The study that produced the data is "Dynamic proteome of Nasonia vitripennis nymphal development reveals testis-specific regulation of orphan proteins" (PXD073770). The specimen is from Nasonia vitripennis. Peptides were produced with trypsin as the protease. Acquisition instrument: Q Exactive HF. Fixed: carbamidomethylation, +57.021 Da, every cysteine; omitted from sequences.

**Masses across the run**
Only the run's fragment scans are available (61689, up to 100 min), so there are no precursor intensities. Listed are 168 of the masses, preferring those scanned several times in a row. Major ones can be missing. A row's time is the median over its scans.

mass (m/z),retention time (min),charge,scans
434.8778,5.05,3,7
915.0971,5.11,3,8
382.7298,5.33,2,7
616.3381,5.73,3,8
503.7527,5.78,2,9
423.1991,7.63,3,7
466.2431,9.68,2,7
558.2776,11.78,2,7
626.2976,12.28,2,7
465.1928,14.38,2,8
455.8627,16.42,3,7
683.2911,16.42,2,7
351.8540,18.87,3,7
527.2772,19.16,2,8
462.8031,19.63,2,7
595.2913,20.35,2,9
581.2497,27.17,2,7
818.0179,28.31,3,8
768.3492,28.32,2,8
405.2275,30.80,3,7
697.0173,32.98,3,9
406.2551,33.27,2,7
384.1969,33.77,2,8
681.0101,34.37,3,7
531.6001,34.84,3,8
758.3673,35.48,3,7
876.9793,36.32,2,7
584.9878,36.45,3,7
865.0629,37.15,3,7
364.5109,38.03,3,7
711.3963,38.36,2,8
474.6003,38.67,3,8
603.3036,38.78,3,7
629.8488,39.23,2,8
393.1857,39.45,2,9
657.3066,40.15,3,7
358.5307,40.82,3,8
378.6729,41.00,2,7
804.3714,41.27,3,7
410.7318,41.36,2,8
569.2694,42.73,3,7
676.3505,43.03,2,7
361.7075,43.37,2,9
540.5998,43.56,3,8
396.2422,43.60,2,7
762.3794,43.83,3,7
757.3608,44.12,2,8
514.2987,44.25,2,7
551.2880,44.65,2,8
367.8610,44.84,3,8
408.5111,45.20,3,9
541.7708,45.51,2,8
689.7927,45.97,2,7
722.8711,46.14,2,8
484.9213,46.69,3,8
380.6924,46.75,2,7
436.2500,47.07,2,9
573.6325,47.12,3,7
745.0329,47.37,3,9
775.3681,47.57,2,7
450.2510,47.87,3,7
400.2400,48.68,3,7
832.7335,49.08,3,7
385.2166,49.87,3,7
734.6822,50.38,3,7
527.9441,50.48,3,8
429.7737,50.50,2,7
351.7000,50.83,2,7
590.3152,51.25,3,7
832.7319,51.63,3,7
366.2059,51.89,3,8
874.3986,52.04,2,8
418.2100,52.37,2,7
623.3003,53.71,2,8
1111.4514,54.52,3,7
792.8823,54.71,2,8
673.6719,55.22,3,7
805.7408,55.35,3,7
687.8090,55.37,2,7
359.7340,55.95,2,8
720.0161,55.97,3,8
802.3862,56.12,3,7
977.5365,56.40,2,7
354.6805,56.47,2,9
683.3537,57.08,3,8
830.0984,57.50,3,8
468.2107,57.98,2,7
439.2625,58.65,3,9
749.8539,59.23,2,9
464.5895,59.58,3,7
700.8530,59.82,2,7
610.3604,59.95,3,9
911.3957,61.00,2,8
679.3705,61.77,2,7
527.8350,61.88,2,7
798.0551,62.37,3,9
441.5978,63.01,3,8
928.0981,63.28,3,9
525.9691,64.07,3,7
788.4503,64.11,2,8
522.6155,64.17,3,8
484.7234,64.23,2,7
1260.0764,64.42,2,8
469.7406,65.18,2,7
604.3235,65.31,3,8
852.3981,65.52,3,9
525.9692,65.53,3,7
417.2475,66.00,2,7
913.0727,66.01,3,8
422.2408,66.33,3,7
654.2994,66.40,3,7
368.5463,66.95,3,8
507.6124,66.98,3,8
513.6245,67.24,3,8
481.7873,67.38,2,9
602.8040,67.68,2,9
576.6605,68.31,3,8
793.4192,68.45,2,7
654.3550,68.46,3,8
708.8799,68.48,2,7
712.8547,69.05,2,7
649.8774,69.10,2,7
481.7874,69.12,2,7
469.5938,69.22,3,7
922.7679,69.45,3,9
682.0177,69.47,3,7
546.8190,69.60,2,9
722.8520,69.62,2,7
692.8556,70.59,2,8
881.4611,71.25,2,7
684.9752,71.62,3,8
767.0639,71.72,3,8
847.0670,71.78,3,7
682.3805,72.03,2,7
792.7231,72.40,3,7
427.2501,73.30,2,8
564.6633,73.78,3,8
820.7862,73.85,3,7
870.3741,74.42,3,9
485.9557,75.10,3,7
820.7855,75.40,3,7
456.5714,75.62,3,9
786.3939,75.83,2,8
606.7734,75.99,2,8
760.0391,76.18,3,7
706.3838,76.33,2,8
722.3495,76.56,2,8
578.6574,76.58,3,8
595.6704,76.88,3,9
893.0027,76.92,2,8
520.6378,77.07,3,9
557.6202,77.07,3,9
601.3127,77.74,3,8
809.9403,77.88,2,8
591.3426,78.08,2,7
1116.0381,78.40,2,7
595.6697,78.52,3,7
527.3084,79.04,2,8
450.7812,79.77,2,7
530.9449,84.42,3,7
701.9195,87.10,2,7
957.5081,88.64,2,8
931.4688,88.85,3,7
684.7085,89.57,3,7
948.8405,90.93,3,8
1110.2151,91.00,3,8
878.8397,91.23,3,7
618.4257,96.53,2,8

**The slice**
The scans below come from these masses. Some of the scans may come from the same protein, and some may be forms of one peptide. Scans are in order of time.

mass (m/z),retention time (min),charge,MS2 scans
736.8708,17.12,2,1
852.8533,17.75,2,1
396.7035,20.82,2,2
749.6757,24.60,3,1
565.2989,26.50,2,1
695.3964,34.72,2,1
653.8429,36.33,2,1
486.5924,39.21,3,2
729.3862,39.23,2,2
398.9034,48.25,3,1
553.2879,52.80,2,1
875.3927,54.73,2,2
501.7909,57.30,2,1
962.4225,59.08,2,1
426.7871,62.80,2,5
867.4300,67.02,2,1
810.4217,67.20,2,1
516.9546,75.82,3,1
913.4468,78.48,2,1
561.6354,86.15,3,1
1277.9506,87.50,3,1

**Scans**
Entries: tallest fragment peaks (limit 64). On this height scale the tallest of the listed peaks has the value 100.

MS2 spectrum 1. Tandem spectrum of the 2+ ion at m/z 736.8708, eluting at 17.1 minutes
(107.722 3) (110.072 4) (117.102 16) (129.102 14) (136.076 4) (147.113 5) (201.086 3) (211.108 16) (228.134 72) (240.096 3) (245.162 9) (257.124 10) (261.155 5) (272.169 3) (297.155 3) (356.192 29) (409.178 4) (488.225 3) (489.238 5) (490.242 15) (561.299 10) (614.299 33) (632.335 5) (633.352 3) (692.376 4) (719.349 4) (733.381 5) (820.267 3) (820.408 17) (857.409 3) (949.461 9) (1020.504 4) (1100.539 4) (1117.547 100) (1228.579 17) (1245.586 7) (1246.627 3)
Fragment ions: 129.102 y_1-H2O; 147.113 y_1; 201.086 int. AE; 211.108 b_2-NH3; 228.134 b_2; 257.124 int. QQ; 261.155 y_2; 297.155 int. QPA; 356.192 b_3; 561.299 y_5; 614.299 y_12-H2O 2+; 632.335 y_6; 733.381 y_7; 820.408 y_8; 949.461 y_9; 1117.547 y_11; 1228.579 y_12-NH3
Peptide call: VQQPAESTASNVNK, firm

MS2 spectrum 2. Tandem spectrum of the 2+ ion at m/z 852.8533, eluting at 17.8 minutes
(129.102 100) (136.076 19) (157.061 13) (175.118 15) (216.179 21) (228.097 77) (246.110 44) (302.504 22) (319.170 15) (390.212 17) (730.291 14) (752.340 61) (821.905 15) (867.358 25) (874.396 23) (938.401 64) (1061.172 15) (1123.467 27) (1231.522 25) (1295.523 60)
Fragment ions: 136.076 immonium Y; 157.061 b_2-H2O; 175.118 y_1; 228.097 b_3-H2O; 246.110 b_3; 319.170 y_3; 390.212 y_4; 752.340 y_8; 867.358 y_9; 874.396 y_10-CH4SO; 938.401 y_10; 1123.467 y_12; 1231.522 y_14-CH4SO; 1295.523 y_14
Peptide call: SSAYGDGQADGM(+15.99)SAAGSR picked at isotope +1, firm

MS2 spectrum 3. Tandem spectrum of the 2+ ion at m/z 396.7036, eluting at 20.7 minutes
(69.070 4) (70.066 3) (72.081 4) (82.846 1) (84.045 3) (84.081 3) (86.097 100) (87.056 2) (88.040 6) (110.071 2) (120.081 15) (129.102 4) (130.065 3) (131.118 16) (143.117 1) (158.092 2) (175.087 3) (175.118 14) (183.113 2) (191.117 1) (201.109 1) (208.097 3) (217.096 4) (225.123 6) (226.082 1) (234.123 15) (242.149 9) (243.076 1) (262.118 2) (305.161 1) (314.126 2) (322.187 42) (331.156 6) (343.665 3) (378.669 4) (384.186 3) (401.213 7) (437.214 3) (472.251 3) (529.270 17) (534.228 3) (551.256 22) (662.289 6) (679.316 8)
Fragment ions: nothing assigned
Peptide call: unassigned

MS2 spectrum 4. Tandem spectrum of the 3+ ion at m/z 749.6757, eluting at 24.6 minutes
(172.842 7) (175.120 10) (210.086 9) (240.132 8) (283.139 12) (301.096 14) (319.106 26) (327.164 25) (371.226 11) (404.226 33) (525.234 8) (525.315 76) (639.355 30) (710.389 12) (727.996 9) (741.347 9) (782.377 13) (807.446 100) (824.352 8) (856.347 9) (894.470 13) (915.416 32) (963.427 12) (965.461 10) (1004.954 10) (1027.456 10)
Fragment ions: 175.120 y_1; 283.139 int. PAN; 301.096 b_3-H2O; 319.106 b_3; 404.226 y_8 2+; 525.315 y_5; 639.355 y_6; 710.389 y_7; 807.446 y_8; 894.470 y_9; 915.416 y_17 2+
Peptide call: ASCVSDCTEKNTSPANPPVGR, good

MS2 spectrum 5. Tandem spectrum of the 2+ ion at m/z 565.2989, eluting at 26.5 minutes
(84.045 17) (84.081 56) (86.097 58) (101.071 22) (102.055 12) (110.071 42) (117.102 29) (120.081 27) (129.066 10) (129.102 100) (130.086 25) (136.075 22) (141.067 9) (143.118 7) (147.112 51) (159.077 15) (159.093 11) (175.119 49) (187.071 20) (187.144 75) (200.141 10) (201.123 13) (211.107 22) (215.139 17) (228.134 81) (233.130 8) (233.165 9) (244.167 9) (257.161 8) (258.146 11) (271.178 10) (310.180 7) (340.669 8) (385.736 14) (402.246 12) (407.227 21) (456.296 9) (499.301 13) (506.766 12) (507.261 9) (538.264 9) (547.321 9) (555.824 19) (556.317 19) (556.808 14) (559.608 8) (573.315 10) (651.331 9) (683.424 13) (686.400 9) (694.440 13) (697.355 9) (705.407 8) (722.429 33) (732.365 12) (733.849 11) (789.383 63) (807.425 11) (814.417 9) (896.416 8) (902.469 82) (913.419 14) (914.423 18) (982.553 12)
Fragment ions: 84.045 immonium Q-NH3; 86.097 immonium L/I; 101.071 immonium Q; 175.119 y_1; 200.141 a_2; 211.107 b_2-NH3; 228.134 b_2; 258.146 int. LGS; 402.246 y_3; 506.766 y_9-H2O 2+; 732.365 y_6; 789.383 y_7; 902.469 y_8
Peptide call: VQLGSQDVQR, good

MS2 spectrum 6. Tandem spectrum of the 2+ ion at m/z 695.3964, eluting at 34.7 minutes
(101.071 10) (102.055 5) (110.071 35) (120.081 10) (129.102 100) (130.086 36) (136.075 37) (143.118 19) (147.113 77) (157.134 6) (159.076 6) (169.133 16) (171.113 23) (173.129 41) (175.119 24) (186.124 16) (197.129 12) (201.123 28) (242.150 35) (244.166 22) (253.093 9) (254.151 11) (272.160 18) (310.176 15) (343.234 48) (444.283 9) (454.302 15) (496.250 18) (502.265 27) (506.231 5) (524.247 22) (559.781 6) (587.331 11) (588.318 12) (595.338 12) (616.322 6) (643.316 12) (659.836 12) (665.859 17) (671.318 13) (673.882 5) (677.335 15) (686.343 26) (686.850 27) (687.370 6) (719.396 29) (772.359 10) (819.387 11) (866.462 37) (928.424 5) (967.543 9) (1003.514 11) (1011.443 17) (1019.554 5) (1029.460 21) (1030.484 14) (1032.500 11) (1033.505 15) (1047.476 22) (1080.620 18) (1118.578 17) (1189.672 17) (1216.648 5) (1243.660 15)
Fragment ions: 101.071 immonium Q; 129.102 y_1-H2O; 130.086 y_1-NH3; 136.075 immonium Y; 147.113 y_1; 173.129 a_2; 201.123 b_2; 244.166 a_3; 254.151 b_3-H2O; 272.160 b_3; 310.176 y_2; 595.338 y_10 2+; 967.543 b_9; 1019.554 y_8; 1080.620 b_10; 1189.672 y_10; 1243.660 b_11
Peptide call: SIAVTRPQNLYK, firm
Another precursor seems to contribute: ASLDHFTSSTPVK, 2+, precursor 695.36. Ions: 159.076 b_2; 343.234 y_3; 444.283 y_4; 524.247 b_5; 671.318 b_6; 719.396 y_7; 772.359 b_7; 866.462 y_8; 1003.514 y_9; 1047.476 b_10

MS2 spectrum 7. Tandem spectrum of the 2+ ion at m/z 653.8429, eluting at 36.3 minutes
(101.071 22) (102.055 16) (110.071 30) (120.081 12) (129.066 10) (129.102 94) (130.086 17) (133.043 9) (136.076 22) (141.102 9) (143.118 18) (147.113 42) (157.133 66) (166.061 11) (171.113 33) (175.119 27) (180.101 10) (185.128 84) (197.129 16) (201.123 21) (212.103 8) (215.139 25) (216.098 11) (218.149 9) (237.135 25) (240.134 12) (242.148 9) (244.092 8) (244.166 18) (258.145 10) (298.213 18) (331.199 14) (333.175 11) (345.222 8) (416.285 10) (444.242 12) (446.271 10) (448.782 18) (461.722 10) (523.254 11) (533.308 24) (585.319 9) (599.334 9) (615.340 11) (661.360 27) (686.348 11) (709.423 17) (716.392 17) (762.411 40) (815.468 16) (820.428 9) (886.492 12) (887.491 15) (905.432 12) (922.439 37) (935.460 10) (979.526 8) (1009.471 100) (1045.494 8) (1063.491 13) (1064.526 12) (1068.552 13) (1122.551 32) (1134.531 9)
Fragment ions: 101.071 immonium Q; 133.043 immonium C(cam); 157.133 a_2; 175.119 y_1; 185.128 b_2; 298.213 b_3; 345.222 y_3; 446.271 y_4; 461.722 y_8 2+; 533.308 y_5; 661.360 y_6; 762.411 y_7; 922.439 y_8; 1009.471 y_9; 1122.551 y_10
Peptide call: ALLSCTQSTAVR, firm

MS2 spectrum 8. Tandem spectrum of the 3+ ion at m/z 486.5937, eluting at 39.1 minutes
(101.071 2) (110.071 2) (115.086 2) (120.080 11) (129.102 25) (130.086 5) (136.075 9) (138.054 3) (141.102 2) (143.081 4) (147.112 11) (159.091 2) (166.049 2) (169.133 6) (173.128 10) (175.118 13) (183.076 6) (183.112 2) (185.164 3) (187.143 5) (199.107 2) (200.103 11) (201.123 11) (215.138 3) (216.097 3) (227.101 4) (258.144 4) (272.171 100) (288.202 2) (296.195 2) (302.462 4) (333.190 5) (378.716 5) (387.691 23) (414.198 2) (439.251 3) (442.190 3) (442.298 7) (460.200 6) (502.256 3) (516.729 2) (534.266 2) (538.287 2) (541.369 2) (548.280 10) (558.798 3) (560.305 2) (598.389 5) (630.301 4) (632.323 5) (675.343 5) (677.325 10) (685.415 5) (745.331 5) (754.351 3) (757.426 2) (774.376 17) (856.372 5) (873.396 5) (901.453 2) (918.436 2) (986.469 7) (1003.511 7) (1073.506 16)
Fragment ions: 101.071 immonium Q; 110.071 immonium H; 129.102 y_1-H2O; 130.086 y_1-NH3; 136.075 immonium Y; 147.112 y_1; 183.076 b_2-NH3; 200.103 b_2; 258.144 y_2-H2O; 502.256 y_8 2+; 538.287 y_4; 558.798 y_9 2+; 675.343 y_5; 1003.511 y_8
Peptide call: AQAALSQLHYVEK, good
Another precursor seems to contribute: KVTIVGSPESQWK, 3+, precursor 486.94. Ions: 333.190 y_2; 442.298 b_4; 541.369 b_5; 548.280 y_4; 598.389 b_6; 677.325 y_5; 774.376 y_6

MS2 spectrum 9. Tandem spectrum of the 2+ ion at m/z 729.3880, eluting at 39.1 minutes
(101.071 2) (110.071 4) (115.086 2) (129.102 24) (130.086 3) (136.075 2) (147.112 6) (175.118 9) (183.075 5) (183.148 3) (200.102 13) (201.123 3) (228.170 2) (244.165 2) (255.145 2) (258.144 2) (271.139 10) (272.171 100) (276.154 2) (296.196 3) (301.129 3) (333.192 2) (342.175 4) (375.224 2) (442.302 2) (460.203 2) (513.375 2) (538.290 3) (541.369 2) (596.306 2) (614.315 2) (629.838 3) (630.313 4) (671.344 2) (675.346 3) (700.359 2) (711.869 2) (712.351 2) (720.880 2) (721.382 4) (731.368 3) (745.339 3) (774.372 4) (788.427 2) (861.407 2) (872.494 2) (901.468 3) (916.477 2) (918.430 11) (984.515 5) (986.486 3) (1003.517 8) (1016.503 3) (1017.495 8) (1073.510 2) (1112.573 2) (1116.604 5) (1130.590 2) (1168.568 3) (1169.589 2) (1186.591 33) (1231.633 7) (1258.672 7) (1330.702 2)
Same neutral mass as scan 8, at another charge and at about the same time. The peaks in common include scan 8's b_2, y_1, y_4, y_5 and y_8.
Fragment ions: 101.071 immonium Q; 110.071 immonium H; 129.102 y_1-H2O; 130.086 y_1-NH3; 136.075 immonium Y; 147.112 y_1; 183.075 b_2-NH3; 200.102 b_2; 258.144 y_2-H2O; 271.139 b_3; 276.154 y_2; 342.175 b_4; 375.224 y_3; 538.290 y_4; 629.838 y_11 2+; 675.346 y_5; 720.880 p-NH3 2+; 788.427 y_6; 916.477 y_7; 986.486 y_8-NH3; 1003.517 y_8; 1116.604 y_9; 1258.672 y_11
Peptide call: AQAALSQLHYVEK, firm
Another precursor seems to contribute: KVTIVGSPESQWK, 2+, precursor 729.90. Ions: 228.170 b_2; 333.192 y_2; 442.302 b_4; 541.369 b_5; 774.372 y_6; 861.407 y_7; 918.430 y_8; 1017.495 y_9; 1231.633 y_11; 1330.702 y_12

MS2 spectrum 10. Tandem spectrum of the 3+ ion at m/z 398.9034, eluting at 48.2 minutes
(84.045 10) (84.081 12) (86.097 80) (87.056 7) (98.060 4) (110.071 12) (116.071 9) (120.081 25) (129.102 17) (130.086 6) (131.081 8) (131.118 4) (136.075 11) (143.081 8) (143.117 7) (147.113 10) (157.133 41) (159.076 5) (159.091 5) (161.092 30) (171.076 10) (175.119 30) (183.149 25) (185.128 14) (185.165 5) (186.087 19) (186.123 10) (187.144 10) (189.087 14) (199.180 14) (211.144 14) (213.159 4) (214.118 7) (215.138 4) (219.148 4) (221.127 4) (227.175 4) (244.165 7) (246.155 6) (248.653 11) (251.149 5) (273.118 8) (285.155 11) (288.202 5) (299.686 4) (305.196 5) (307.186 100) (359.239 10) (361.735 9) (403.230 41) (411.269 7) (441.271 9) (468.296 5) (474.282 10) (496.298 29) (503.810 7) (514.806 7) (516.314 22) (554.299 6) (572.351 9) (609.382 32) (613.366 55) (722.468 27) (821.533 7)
Fragment ions: 86.097 immonium L/I; 87.056 immonium N; 110.071 immonium H; 161.092 a_2; 171.076 b_2-H2O; 175.119 y_1; 189.087 b_2; 246.155 y_2; 248.653 y_4 2+; 273.118 int. SAN; 285.155 int. ANV; 305.196 y_5 2+; 359.239 y_3; 361.735 y_6 2+; 411.269 y_7 2+; 468.296 y_8 2+; 496.298 y_4; 503.810 y_9 2+; 609.382 y_5; 722.468 y_6; 821.533 y_7
Peptide call: TSANVLLHLAR, firm

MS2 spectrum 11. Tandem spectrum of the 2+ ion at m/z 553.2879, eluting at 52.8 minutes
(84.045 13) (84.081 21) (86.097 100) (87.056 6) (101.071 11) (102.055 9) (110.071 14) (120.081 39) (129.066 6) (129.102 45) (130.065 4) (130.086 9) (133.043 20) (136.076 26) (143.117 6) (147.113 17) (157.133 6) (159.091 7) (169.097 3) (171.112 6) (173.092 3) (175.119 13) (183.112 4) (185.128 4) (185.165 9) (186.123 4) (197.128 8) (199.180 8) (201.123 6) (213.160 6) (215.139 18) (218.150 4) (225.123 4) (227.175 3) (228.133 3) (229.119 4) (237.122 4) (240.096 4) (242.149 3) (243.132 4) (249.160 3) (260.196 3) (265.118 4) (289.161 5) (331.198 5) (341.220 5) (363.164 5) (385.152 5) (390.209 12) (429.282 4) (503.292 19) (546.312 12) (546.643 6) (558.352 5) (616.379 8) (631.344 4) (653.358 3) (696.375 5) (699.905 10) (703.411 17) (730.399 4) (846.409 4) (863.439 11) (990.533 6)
Fragment ions: 84.045 immonium E-H2O; 86.097 immonium L/I; 87.056 immonium N; 102.055 a_1; 133.043 immonium C(cam); 175.119 y_1; 215.139 a_2; 225.123 b_2-H2O; 243.132 b_2; 289.161 y_2; 385.152 b_3-H2O; 390.209 y_3; 503.292 y_4; 616.379 y_5; 703.411 y_6; 846.409 y_7-NH3; 863.439 y_7
Peptide call: ELCSLLTNR, firm

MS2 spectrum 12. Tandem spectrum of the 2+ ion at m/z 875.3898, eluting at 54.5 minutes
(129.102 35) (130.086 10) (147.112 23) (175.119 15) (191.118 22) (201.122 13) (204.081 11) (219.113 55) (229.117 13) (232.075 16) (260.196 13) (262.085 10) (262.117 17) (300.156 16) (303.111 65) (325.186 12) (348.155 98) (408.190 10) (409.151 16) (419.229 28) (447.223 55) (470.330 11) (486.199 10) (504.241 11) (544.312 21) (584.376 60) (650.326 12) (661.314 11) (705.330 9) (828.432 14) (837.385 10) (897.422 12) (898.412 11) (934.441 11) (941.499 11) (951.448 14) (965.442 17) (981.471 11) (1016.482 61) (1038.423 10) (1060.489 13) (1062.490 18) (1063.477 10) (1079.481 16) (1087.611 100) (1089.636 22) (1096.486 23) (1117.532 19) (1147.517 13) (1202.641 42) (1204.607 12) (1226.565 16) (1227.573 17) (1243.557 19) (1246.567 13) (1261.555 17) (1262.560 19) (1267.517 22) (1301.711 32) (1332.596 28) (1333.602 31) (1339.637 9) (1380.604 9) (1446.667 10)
Fragment ions: 175.119 y_1; 486.199 b_4-H2O; 705.330 y_6; 1016.482 y_9; 1117.532 y_10; 1246.567 y_11
Peptide call: ELNM(+15.99)ETPDVADICAR, good

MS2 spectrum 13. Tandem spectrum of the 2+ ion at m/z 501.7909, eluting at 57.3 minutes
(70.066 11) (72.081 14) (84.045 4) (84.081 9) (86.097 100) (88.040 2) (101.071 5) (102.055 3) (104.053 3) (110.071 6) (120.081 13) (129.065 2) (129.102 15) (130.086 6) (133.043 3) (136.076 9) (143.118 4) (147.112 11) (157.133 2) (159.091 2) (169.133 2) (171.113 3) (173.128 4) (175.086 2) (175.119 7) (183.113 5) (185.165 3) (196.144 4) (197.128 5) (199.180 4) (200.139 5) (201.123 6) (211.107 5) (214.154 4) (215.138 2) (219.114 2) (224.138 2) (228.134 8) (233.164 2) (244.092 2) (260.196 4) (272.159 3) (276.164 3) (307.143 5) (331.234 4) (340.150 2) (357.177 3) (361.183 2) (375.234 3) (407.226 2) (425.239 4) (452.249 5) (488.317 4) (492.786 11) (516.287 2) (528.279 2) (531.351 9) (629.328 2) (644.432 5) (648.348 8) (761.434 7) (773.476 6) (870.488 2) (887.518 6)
Fragment ions: 72.081 immonium V; 84.045 immonium Q-NH3; 86.097 immonium L/I; 101.071 a_1; 133.043 immonium C(cam); 173.128 int. VT-CO; 175.119 y_1; 183.113 int. VT-H2O; 201.123 int. VT; 214.154 a_2; 224.138 b_2-H2O; 276.164 y_2; 375.234 y_3; 488.317 y_4; 492.786 p-H2O 2+; 648.348 y_5; 761.434 y_6
Peptide call: QLLCLVTR, firm
Another precursor seems to contribute: INELSLAIK, 2+, precursor 500.81. Ions: 147.112 y_1; 228.134 b_2; 260.196 y_2; 331.234 y_3; 357.177 b_3; 531.351 y_5; 644.432 y_6; 773.476 y_7; 887.518 y_8

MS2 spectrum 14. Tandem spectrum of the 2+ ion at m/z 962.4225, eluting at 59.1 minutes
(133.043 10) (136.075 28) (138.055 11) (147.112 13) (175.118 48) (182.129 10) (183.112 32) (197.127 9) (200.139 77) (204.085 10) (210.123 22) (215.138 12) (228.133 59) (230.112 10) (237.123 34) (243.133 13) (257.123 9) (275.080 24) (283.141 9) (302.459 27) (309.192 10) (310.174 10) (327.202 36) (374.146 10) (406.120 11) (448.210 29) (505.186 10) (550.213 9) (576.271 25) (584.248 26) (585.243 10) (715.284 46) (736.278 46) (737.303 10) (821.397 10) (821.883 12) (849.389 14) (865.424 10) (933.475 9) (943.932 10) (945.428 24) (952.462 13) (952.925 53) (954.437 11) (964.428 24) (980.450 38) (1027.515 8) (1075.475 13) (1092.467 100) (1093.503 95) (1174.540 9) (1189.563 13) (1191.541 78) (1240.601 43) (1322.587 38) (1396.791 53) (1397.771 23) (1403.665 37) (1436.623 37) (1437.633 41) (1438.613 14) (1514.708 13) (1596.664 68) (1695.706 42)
Fragment ions: 133.043 immonium C(cam); 175.118 y_1; 200.139 a_2; 210.123 b_2-H2O; 228.133 b_2; 275.080 int. CN; 309.192 b_3-H2O; 310.174 b_3-NH3; 327.202 b_3; 374.146 int. VCN; 406.120 int. CNM; 448.210 y_4; 505.186 int. VCNM; 576.271 y_5; 584.248 b_5-NH3; 715.284 b_6-NH3; 849.389 y_7; 945.428 y_8-H2O; 952.925 p-H2O 2+; 1092.467 y_9; 1191.541 y_10; 1322.587 y_11; 1436.623 y_12; 1437.633 y_12 M+1; 1596.664 y_13; 1695.706 y_14
Peptide call: QVVCNMVENLCQGTDR picked at isotope +1, good

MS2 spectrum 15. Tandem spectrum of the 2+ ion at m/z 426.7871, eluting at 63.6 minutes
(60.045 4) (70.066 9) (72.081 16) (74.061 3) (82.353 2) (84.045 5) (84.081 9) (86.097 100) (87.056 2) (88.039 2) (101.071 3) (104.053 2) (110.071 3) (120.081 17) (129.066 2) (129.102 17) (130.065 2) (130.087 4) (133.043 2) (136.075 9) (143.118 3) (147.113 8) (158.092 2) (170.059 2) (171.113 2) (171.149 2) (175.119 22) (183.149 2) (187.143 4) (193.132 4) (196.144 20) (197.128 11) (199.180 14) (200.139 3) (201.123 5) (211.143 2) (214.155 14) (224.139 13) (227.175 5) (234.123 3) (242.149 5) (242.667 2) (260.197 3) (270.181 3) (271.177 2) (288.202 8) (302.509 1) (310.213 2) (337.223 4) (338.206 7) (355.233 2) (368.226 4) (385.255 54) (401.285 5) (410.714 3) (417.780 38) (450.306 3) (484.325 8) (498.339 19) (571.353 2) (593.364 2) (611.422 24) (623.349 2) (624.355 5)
Fragment ions: 70.066 immonium P; 84.045 immonium Q-NH3; 86.097 immonium L/I; 101.071 a_1; 158.092 y_1-NH3; 175.119 y_1; 183.149 int. LP-CO; 199.180 int. LL-CO; 211.143 int. LP; 214.155 a_2; 224.139 b_2-H2O; 227.175 int. LL; 242.149 b_2; 271.177 y_2-NH3; 288.202 y_2; 337.223 b_3-H2O; 338.206 b_3-NH3; 355.233 b_3; 368.226 y_3-NH3; 385.255 y_3; 417.780 p-H2O 2+; 450.306 b_4-H2O; 498.339 y_4; 611.422 y_5
Peptide call: QLLLPIR, good or QLLIPIR, speculative
The I/L forms fit the peaks equally well.

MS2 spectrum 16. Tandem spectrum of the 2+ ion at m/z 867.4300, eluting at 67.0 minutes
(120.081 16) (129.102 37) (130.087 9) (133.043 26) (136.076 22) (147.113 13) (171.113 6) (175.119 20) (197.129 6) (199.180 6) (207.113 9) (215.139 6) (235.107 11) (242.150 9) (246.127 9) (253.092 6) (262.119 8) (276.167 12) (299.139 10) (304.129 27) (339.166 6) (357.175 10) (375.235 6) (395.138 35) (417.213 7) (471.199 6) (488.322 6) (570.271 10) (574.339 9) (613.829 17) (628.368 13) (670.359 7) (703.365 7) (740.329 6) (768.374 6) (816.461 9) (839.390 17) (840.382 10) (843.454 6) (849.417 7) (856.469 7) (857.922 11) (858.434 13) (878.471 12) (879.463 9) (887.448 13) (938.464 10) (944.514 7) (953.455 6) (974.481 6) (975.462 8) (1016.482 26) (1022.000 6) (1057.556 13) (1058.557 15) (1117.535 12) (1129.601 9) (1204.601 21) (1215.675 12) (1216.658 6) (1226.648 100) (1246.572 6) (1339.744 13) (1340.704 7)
Fragment ions: 120.081 immonium F; 133.043 immonium C(cam); 175.119 y_1; 207.113 a_2; 235.107 b_2; 375.235 y_3; 395.138 b_3; 574.339 y_5; 613.829 y_11 2+; 670.359 y_12 2+; 703.365 y_6; 816.461 y_7; 858.434 p-H2O 2+; 944.514 y_8; 1058.557 y_9; 1129.601 y_10; 1226.648 y_11; 1339.744 y_12
Peptide call: SFCLPANQLEAQSIR, good

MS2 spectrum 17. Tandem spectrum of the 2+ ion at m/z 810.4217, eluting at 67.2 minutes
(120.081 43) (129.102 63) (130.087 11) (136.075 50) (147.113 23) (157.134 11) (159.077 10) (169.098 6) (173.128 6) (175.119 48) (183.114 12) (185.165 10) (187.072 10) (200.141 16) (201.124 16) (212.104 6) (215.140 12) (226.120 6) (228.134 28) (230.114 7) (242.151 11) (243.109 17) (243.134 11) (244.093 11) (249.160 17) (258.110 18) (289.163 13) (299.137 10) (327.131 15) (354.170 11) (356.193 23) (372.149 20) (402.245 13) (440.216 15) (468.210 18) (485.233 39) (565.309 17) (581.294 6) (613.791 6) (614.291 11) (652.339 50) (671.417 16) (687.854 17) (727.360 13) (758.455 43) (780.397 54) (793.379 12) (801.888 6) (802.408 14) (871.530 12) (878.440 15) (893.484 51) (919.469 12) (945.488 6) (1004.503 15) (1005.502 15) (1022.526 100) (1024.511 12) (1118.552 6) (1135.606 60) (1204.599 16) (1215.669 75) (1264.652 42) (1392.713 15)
Fragment ions: 136.075 immonium Y; 175.119 y_1; 200.141 a_2; 215.140 int. EI-CO; 228.134 b_2; 230.114 int. QE-CO; 242.151 int. LQ; 243.109 int. NQ; 243.134 int. EI; 258.110 int. QE; 289.163 y_2; 356.193 b_3; 372.149 int. NQE; 402.245 y_3; 468.210 b_4-NH3; 485.233 b_4; 565.309 y_4; 581.294 b_5-NH3; 652.339 y_5; 687.854 y_11-H2O 2+; 727.360 b_6; 780.397 y_6; 893.484 y_7; 1004.503 y_8-H2O; 1005.502 y_8-NH3; 1022.526 y_8; 1135.606 y_9; 1264.652 y_10; 1392.713 y_11
Peptide call: INQEIELQSYLNR, firm

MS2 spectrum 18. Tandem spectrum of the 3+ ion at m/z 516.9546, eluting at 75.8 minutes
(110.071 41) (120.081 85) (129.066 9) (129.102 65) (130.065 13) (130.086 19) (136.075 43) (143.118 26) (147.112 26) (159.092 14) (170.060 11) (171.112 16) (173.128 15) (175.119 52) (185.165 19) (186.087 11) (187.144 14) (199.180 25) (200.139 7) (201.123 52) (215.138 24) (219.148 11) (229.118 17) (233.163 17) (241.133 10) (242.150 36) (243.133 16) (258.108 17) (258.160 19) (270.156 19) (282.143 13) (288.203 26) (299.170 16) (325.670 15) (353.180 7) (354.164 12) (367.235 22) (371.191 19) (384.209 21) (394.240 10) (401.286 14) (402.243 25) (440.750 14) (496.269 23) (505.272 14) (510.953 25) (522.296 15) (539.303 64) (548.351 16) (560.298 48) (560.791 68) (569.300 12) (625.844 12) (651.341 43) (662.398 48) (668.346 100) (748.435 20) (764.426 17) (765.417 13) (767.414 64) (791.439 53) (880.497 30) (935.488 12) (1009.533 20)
Fragment ions: 110.071 immonium H; 143.118 int. GL-CO; 171.112 int. GL; 175.119 y_1; 186.087 b_2; 201.123 int. VE-CO; 215.138 int. EL-CO; 229.118 int. VE; 242.150 int. IQ; 243.133 int. EL; 258.108 int. QE; 270.156 y_4 2+; 282.143 b_3-NH3; 288.203 y_2; 299.170 b_3; 325.670 y_5-H2O 2+; 353.180 int. IQE-H2O; 371.191 int. IQE; 384.209 y_6 2+; 394.240 b_4-H2O; 402.243 y_3; 440.750 y_7 2+; 496.269 y_8-H2O 2+; 505.272 y_8 2+; 510.953 p-H2O 3+; 522.296 b_5-H2O; 539.303 y_4; 560.298 y_9-H2O 2+; 560.791 y_9-NH3 2+; 569.300 y_9 2+; 625.844 y_10 2+; 651.341 b_6-H2O; 668.346 y_5; 764.426 b_7-H2O; 765.417 b_7-NH3; 767.414 y_6; 880.497 y_7; 1009.533 y_8
Peptide call: QGLIQELVEHNLR, firm

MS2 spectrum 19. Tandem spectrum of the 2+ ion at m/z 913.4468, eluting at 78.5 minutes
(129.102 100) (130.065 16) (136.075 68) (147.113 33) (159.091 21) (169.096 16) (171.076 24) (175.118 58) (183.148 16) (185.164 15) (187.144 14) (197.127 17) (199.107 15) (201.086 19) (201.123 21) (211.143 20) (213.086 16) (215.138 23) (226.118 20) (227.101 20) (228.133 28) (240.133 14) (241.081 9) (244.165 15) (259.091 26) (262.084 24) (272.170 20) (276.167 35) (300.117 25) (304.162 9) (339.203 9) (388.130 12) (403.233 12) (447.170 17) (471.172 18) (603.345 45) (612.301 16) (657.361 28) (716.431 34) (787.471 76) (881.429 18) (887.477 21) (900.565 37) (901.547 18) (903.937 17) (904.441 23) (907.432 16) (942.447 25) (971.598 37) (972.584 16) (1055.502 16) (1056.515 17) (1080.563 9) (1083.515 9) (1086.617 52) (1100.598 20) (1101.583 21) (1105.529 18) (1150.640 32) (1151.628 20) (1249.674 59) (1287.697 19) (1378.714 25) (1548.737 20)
Fragment ions: 136.075 immonium Y; 171.076 b_2-H2O; 175.118 y_1; 300.117 b_3-H2O; 304.162 y_2; 403.233 y_3; 447.170 b_4; 603.345 y_5; 716.431 y_6; 787.471 y_7; 900.565 y_8; 903.937 p-H2O 2+; 904.441 p-NH3 2+; 971.598 y_9; 1086.617 y_10; 1249.674 y_11; 1378.714 y_12
Peptide call: STEEEYDALAITVVER picked at isotope +1, firm

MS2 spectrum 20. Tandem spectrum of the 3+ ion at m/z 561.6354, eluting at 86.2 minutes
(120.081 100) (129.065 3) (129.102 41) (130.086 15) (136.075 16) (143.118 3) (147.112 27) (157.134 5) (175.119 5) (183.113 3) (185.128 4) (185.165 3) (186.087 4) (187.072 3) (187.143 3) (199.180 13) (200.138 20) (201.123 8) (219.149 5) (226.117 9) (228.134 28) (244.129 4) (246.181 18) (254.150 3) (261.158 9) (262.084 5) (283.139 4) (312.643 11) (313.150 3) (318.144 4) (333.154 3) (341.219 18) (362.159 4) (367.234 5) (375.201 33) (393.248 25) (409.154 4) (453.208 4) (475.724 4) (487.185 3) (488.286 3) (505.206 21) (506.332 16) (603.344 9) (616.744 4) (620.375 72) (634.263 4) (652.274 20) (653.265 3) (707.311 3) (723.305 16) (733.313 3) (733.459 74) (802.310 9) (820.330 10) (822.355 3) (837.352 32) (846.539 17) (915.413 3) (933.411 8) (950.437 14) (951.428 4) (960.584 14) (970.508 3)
Fragment ions: 120.081 immonium F; 129.102 y_1-H2O; 130.086 y_1-NH3; 147.112 y_1; 186.087 int. AN; 200.138 int. NL-CO; 226.117 b_2-H2O; 228.134 int. NL; 244.129 b_2; 246.181 y_2; 261.158 int. LF; 262.084 int. TC; 333.154 int. FAN; 341.219 int. NLL; 362.159 b_6 2+; 367.234 y_6 2+; 375.201 int. NLF; 393.248 y_3; 409.154 int. TCF; 475.724 b_8 2+; 488.286 int. LNLF; 505.206 b_4; 506.332 y_4; 603.344 y_5-NH3; 620.375 y_5; 634.263 b_5-H2O; 652.274 b_5; 723.305 b_6; 733.459 y_6; 820.330 b_7-NH3; 837.352 b_7; 846.539 y_7; 933.411 b_8-NH3; 950.437 b_8; 960.584 y_8
Peptide call: DKTCFANLLNLFVK, firm

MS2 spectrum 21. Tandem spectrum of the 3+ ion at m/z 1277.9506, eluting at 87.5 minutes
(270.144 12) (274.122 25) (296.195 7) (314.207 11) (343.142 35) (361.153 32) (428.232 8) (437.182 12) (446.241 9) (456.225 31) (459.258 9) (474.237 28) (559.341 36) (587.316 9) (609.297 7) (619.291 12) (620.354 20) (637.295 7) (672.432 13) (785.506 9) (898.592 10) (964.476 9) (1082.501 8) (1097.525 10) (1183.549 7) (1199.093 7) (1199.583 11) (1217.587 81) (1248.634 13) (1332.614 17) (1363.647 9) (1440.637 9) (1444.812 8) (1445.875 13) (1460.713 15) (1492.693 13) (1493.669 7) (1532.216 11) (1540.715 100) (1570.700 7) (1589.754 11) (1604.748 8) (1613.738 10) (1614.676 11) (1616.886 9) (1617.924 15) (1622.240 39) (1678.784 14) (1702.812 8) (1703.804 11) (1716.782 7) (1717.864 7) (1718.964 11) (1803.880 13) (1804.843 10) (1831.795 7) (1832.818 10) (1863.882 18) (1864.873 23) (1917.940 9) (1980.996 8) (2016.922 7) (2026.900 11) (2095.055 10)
Fragment ions: 274.122 b_2; 296.195 int. SII-H2O; 314.207 int. SII; 343.142 b_3-H2O; 361.153 b_3; 446.241 a_4; 456.225 b_4-H2O; 474.237 b_4; 587.316 b_5; 609.297 y_10 2+; 620.354 y_5; 1097.525 y_18-NH3 2+; 1199.093 y_20 2+; 1199.583 y_10-H2O; 1217.587 y_10; 1248.634 y_21 2+; 1332.614 y_11; 1460.713 y_12; 1532.216 y_26-NH3 2+; 1540.715 y_26 2+; 1589.754 y_13; 1613.738 y_27-NH3 2+; 1622.240 y_27 2+; 1678.784 y_28 2+; 1702.812 y_14; 1703.804 y_14 M+1; 1803.880 y_15
Peptide call: LCSIIYPEENDVGEFFLTLEKDPQQEDFLQGR picked at isotope +2, good

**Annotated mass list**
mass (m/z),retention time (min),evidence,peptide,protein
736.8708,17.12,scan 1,VQQPAESTASNVNK,UBR-type domain-containing protein (A0A7M7QLY0)
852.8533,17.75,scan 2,SSAYGDGQADGM(+15.99)SAAGSR picked at isotope +1,UBR-type domain-containing protein (A0A7M7QLY0)
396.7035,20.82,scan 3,no label,-
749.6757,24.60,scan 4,ASCVSDCTEKNTSPANPPVGR,UBR-type domain-containing protein (A0A7M7QLY0)
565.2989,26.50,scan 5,VQLGSQDVQR,UBR-type domain-containing protein (A0A7M7QLY0)
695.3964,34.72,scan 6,SIAVTRPQNLYK,UBR-type domain-containing protein (A0A7M7QLY0)
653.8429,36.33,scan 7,ALLSCTQSTAVR,UBR-type domain-containing protein (A0A7M7QLY0)
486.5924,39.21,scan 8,AQAALSQLHYVEK,UBR-type domain-containing protein (A0A7M7QLY0)
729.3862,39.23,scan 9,AQAALSQLHYVEK,UBR-type domain-containing protein (A0A7M7QLY0)
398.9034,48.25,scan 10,TSANVLLHLAR,UBR-type domain-containing protein (A0A7M7QLY0)
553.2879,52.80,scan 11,ELCSLLTNR,UBR-type domain-containing protein (A0A7M7QLY0)
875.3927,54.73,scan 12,ELNM(+15.99)ETPDVADICAR,UBR-type domain-containing protein (A0A7M7QLY0)
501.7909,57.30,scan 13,QLLCLVTR,UBR-type domain-containing protein (A0A7M7QLY0)
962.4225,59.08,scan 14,QVVCNMVENLCQGTDR picked at isotope +1,UBR-type domain-containing protein (A0A7M7QLY0)
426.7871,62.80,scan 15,QLLLPIR,UBR-type domain-containing protein (A0A7M7QLY0)
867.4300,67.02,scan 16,SFCLPANQLEAQSIR,UBR-type domain-containing protein (A0A7M7QLY0)
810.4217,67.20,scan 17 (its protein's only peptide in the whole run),INQEIELQSYLNR,E3 ubiquitin-protein ligase CHIP (A0A7M7GFA2) (rests on one peptide)
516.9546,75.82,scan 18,QGLIQELVEHNLR,UBR-type domain-containing protein (A0A7M7QLY0)
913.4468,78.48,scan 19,STEEEYDALAITVVER picked at isotope +1,UBR-type domain-containing protein (A0A7M7QLY0)
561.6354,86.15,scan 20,DKTCFANLLNLFVK,UBR-type domain-containing protein (A0A7M7QLY0)
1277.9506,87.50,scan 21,LCSIIYPEENDVGEFFLTLEKDPQQEDFLQGR picked at isotope +2,UBR-type domain-containing protein (A0A7M7QLY0)

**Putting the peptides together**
- Scans 1, 2, 4, 5, 6, 7, 8, 9, 10, 11, 12, 13, 14, 15, 16, 18, 19, 20 and 21: 18 peptides of UBR-type domain-containing protein (A0A7M7QLY0). These scans cover residues 117-123, 267-281, 361-376, 1142-1155, 1919-1931, 2444-2453, 2679-2690, 3051-3068, 3162-3190, 3964-3984, 4016-4028, 4040-4047, 4055-4063, 4254-4269, 4446-4477 and 4705-4727 of its 5298 residues.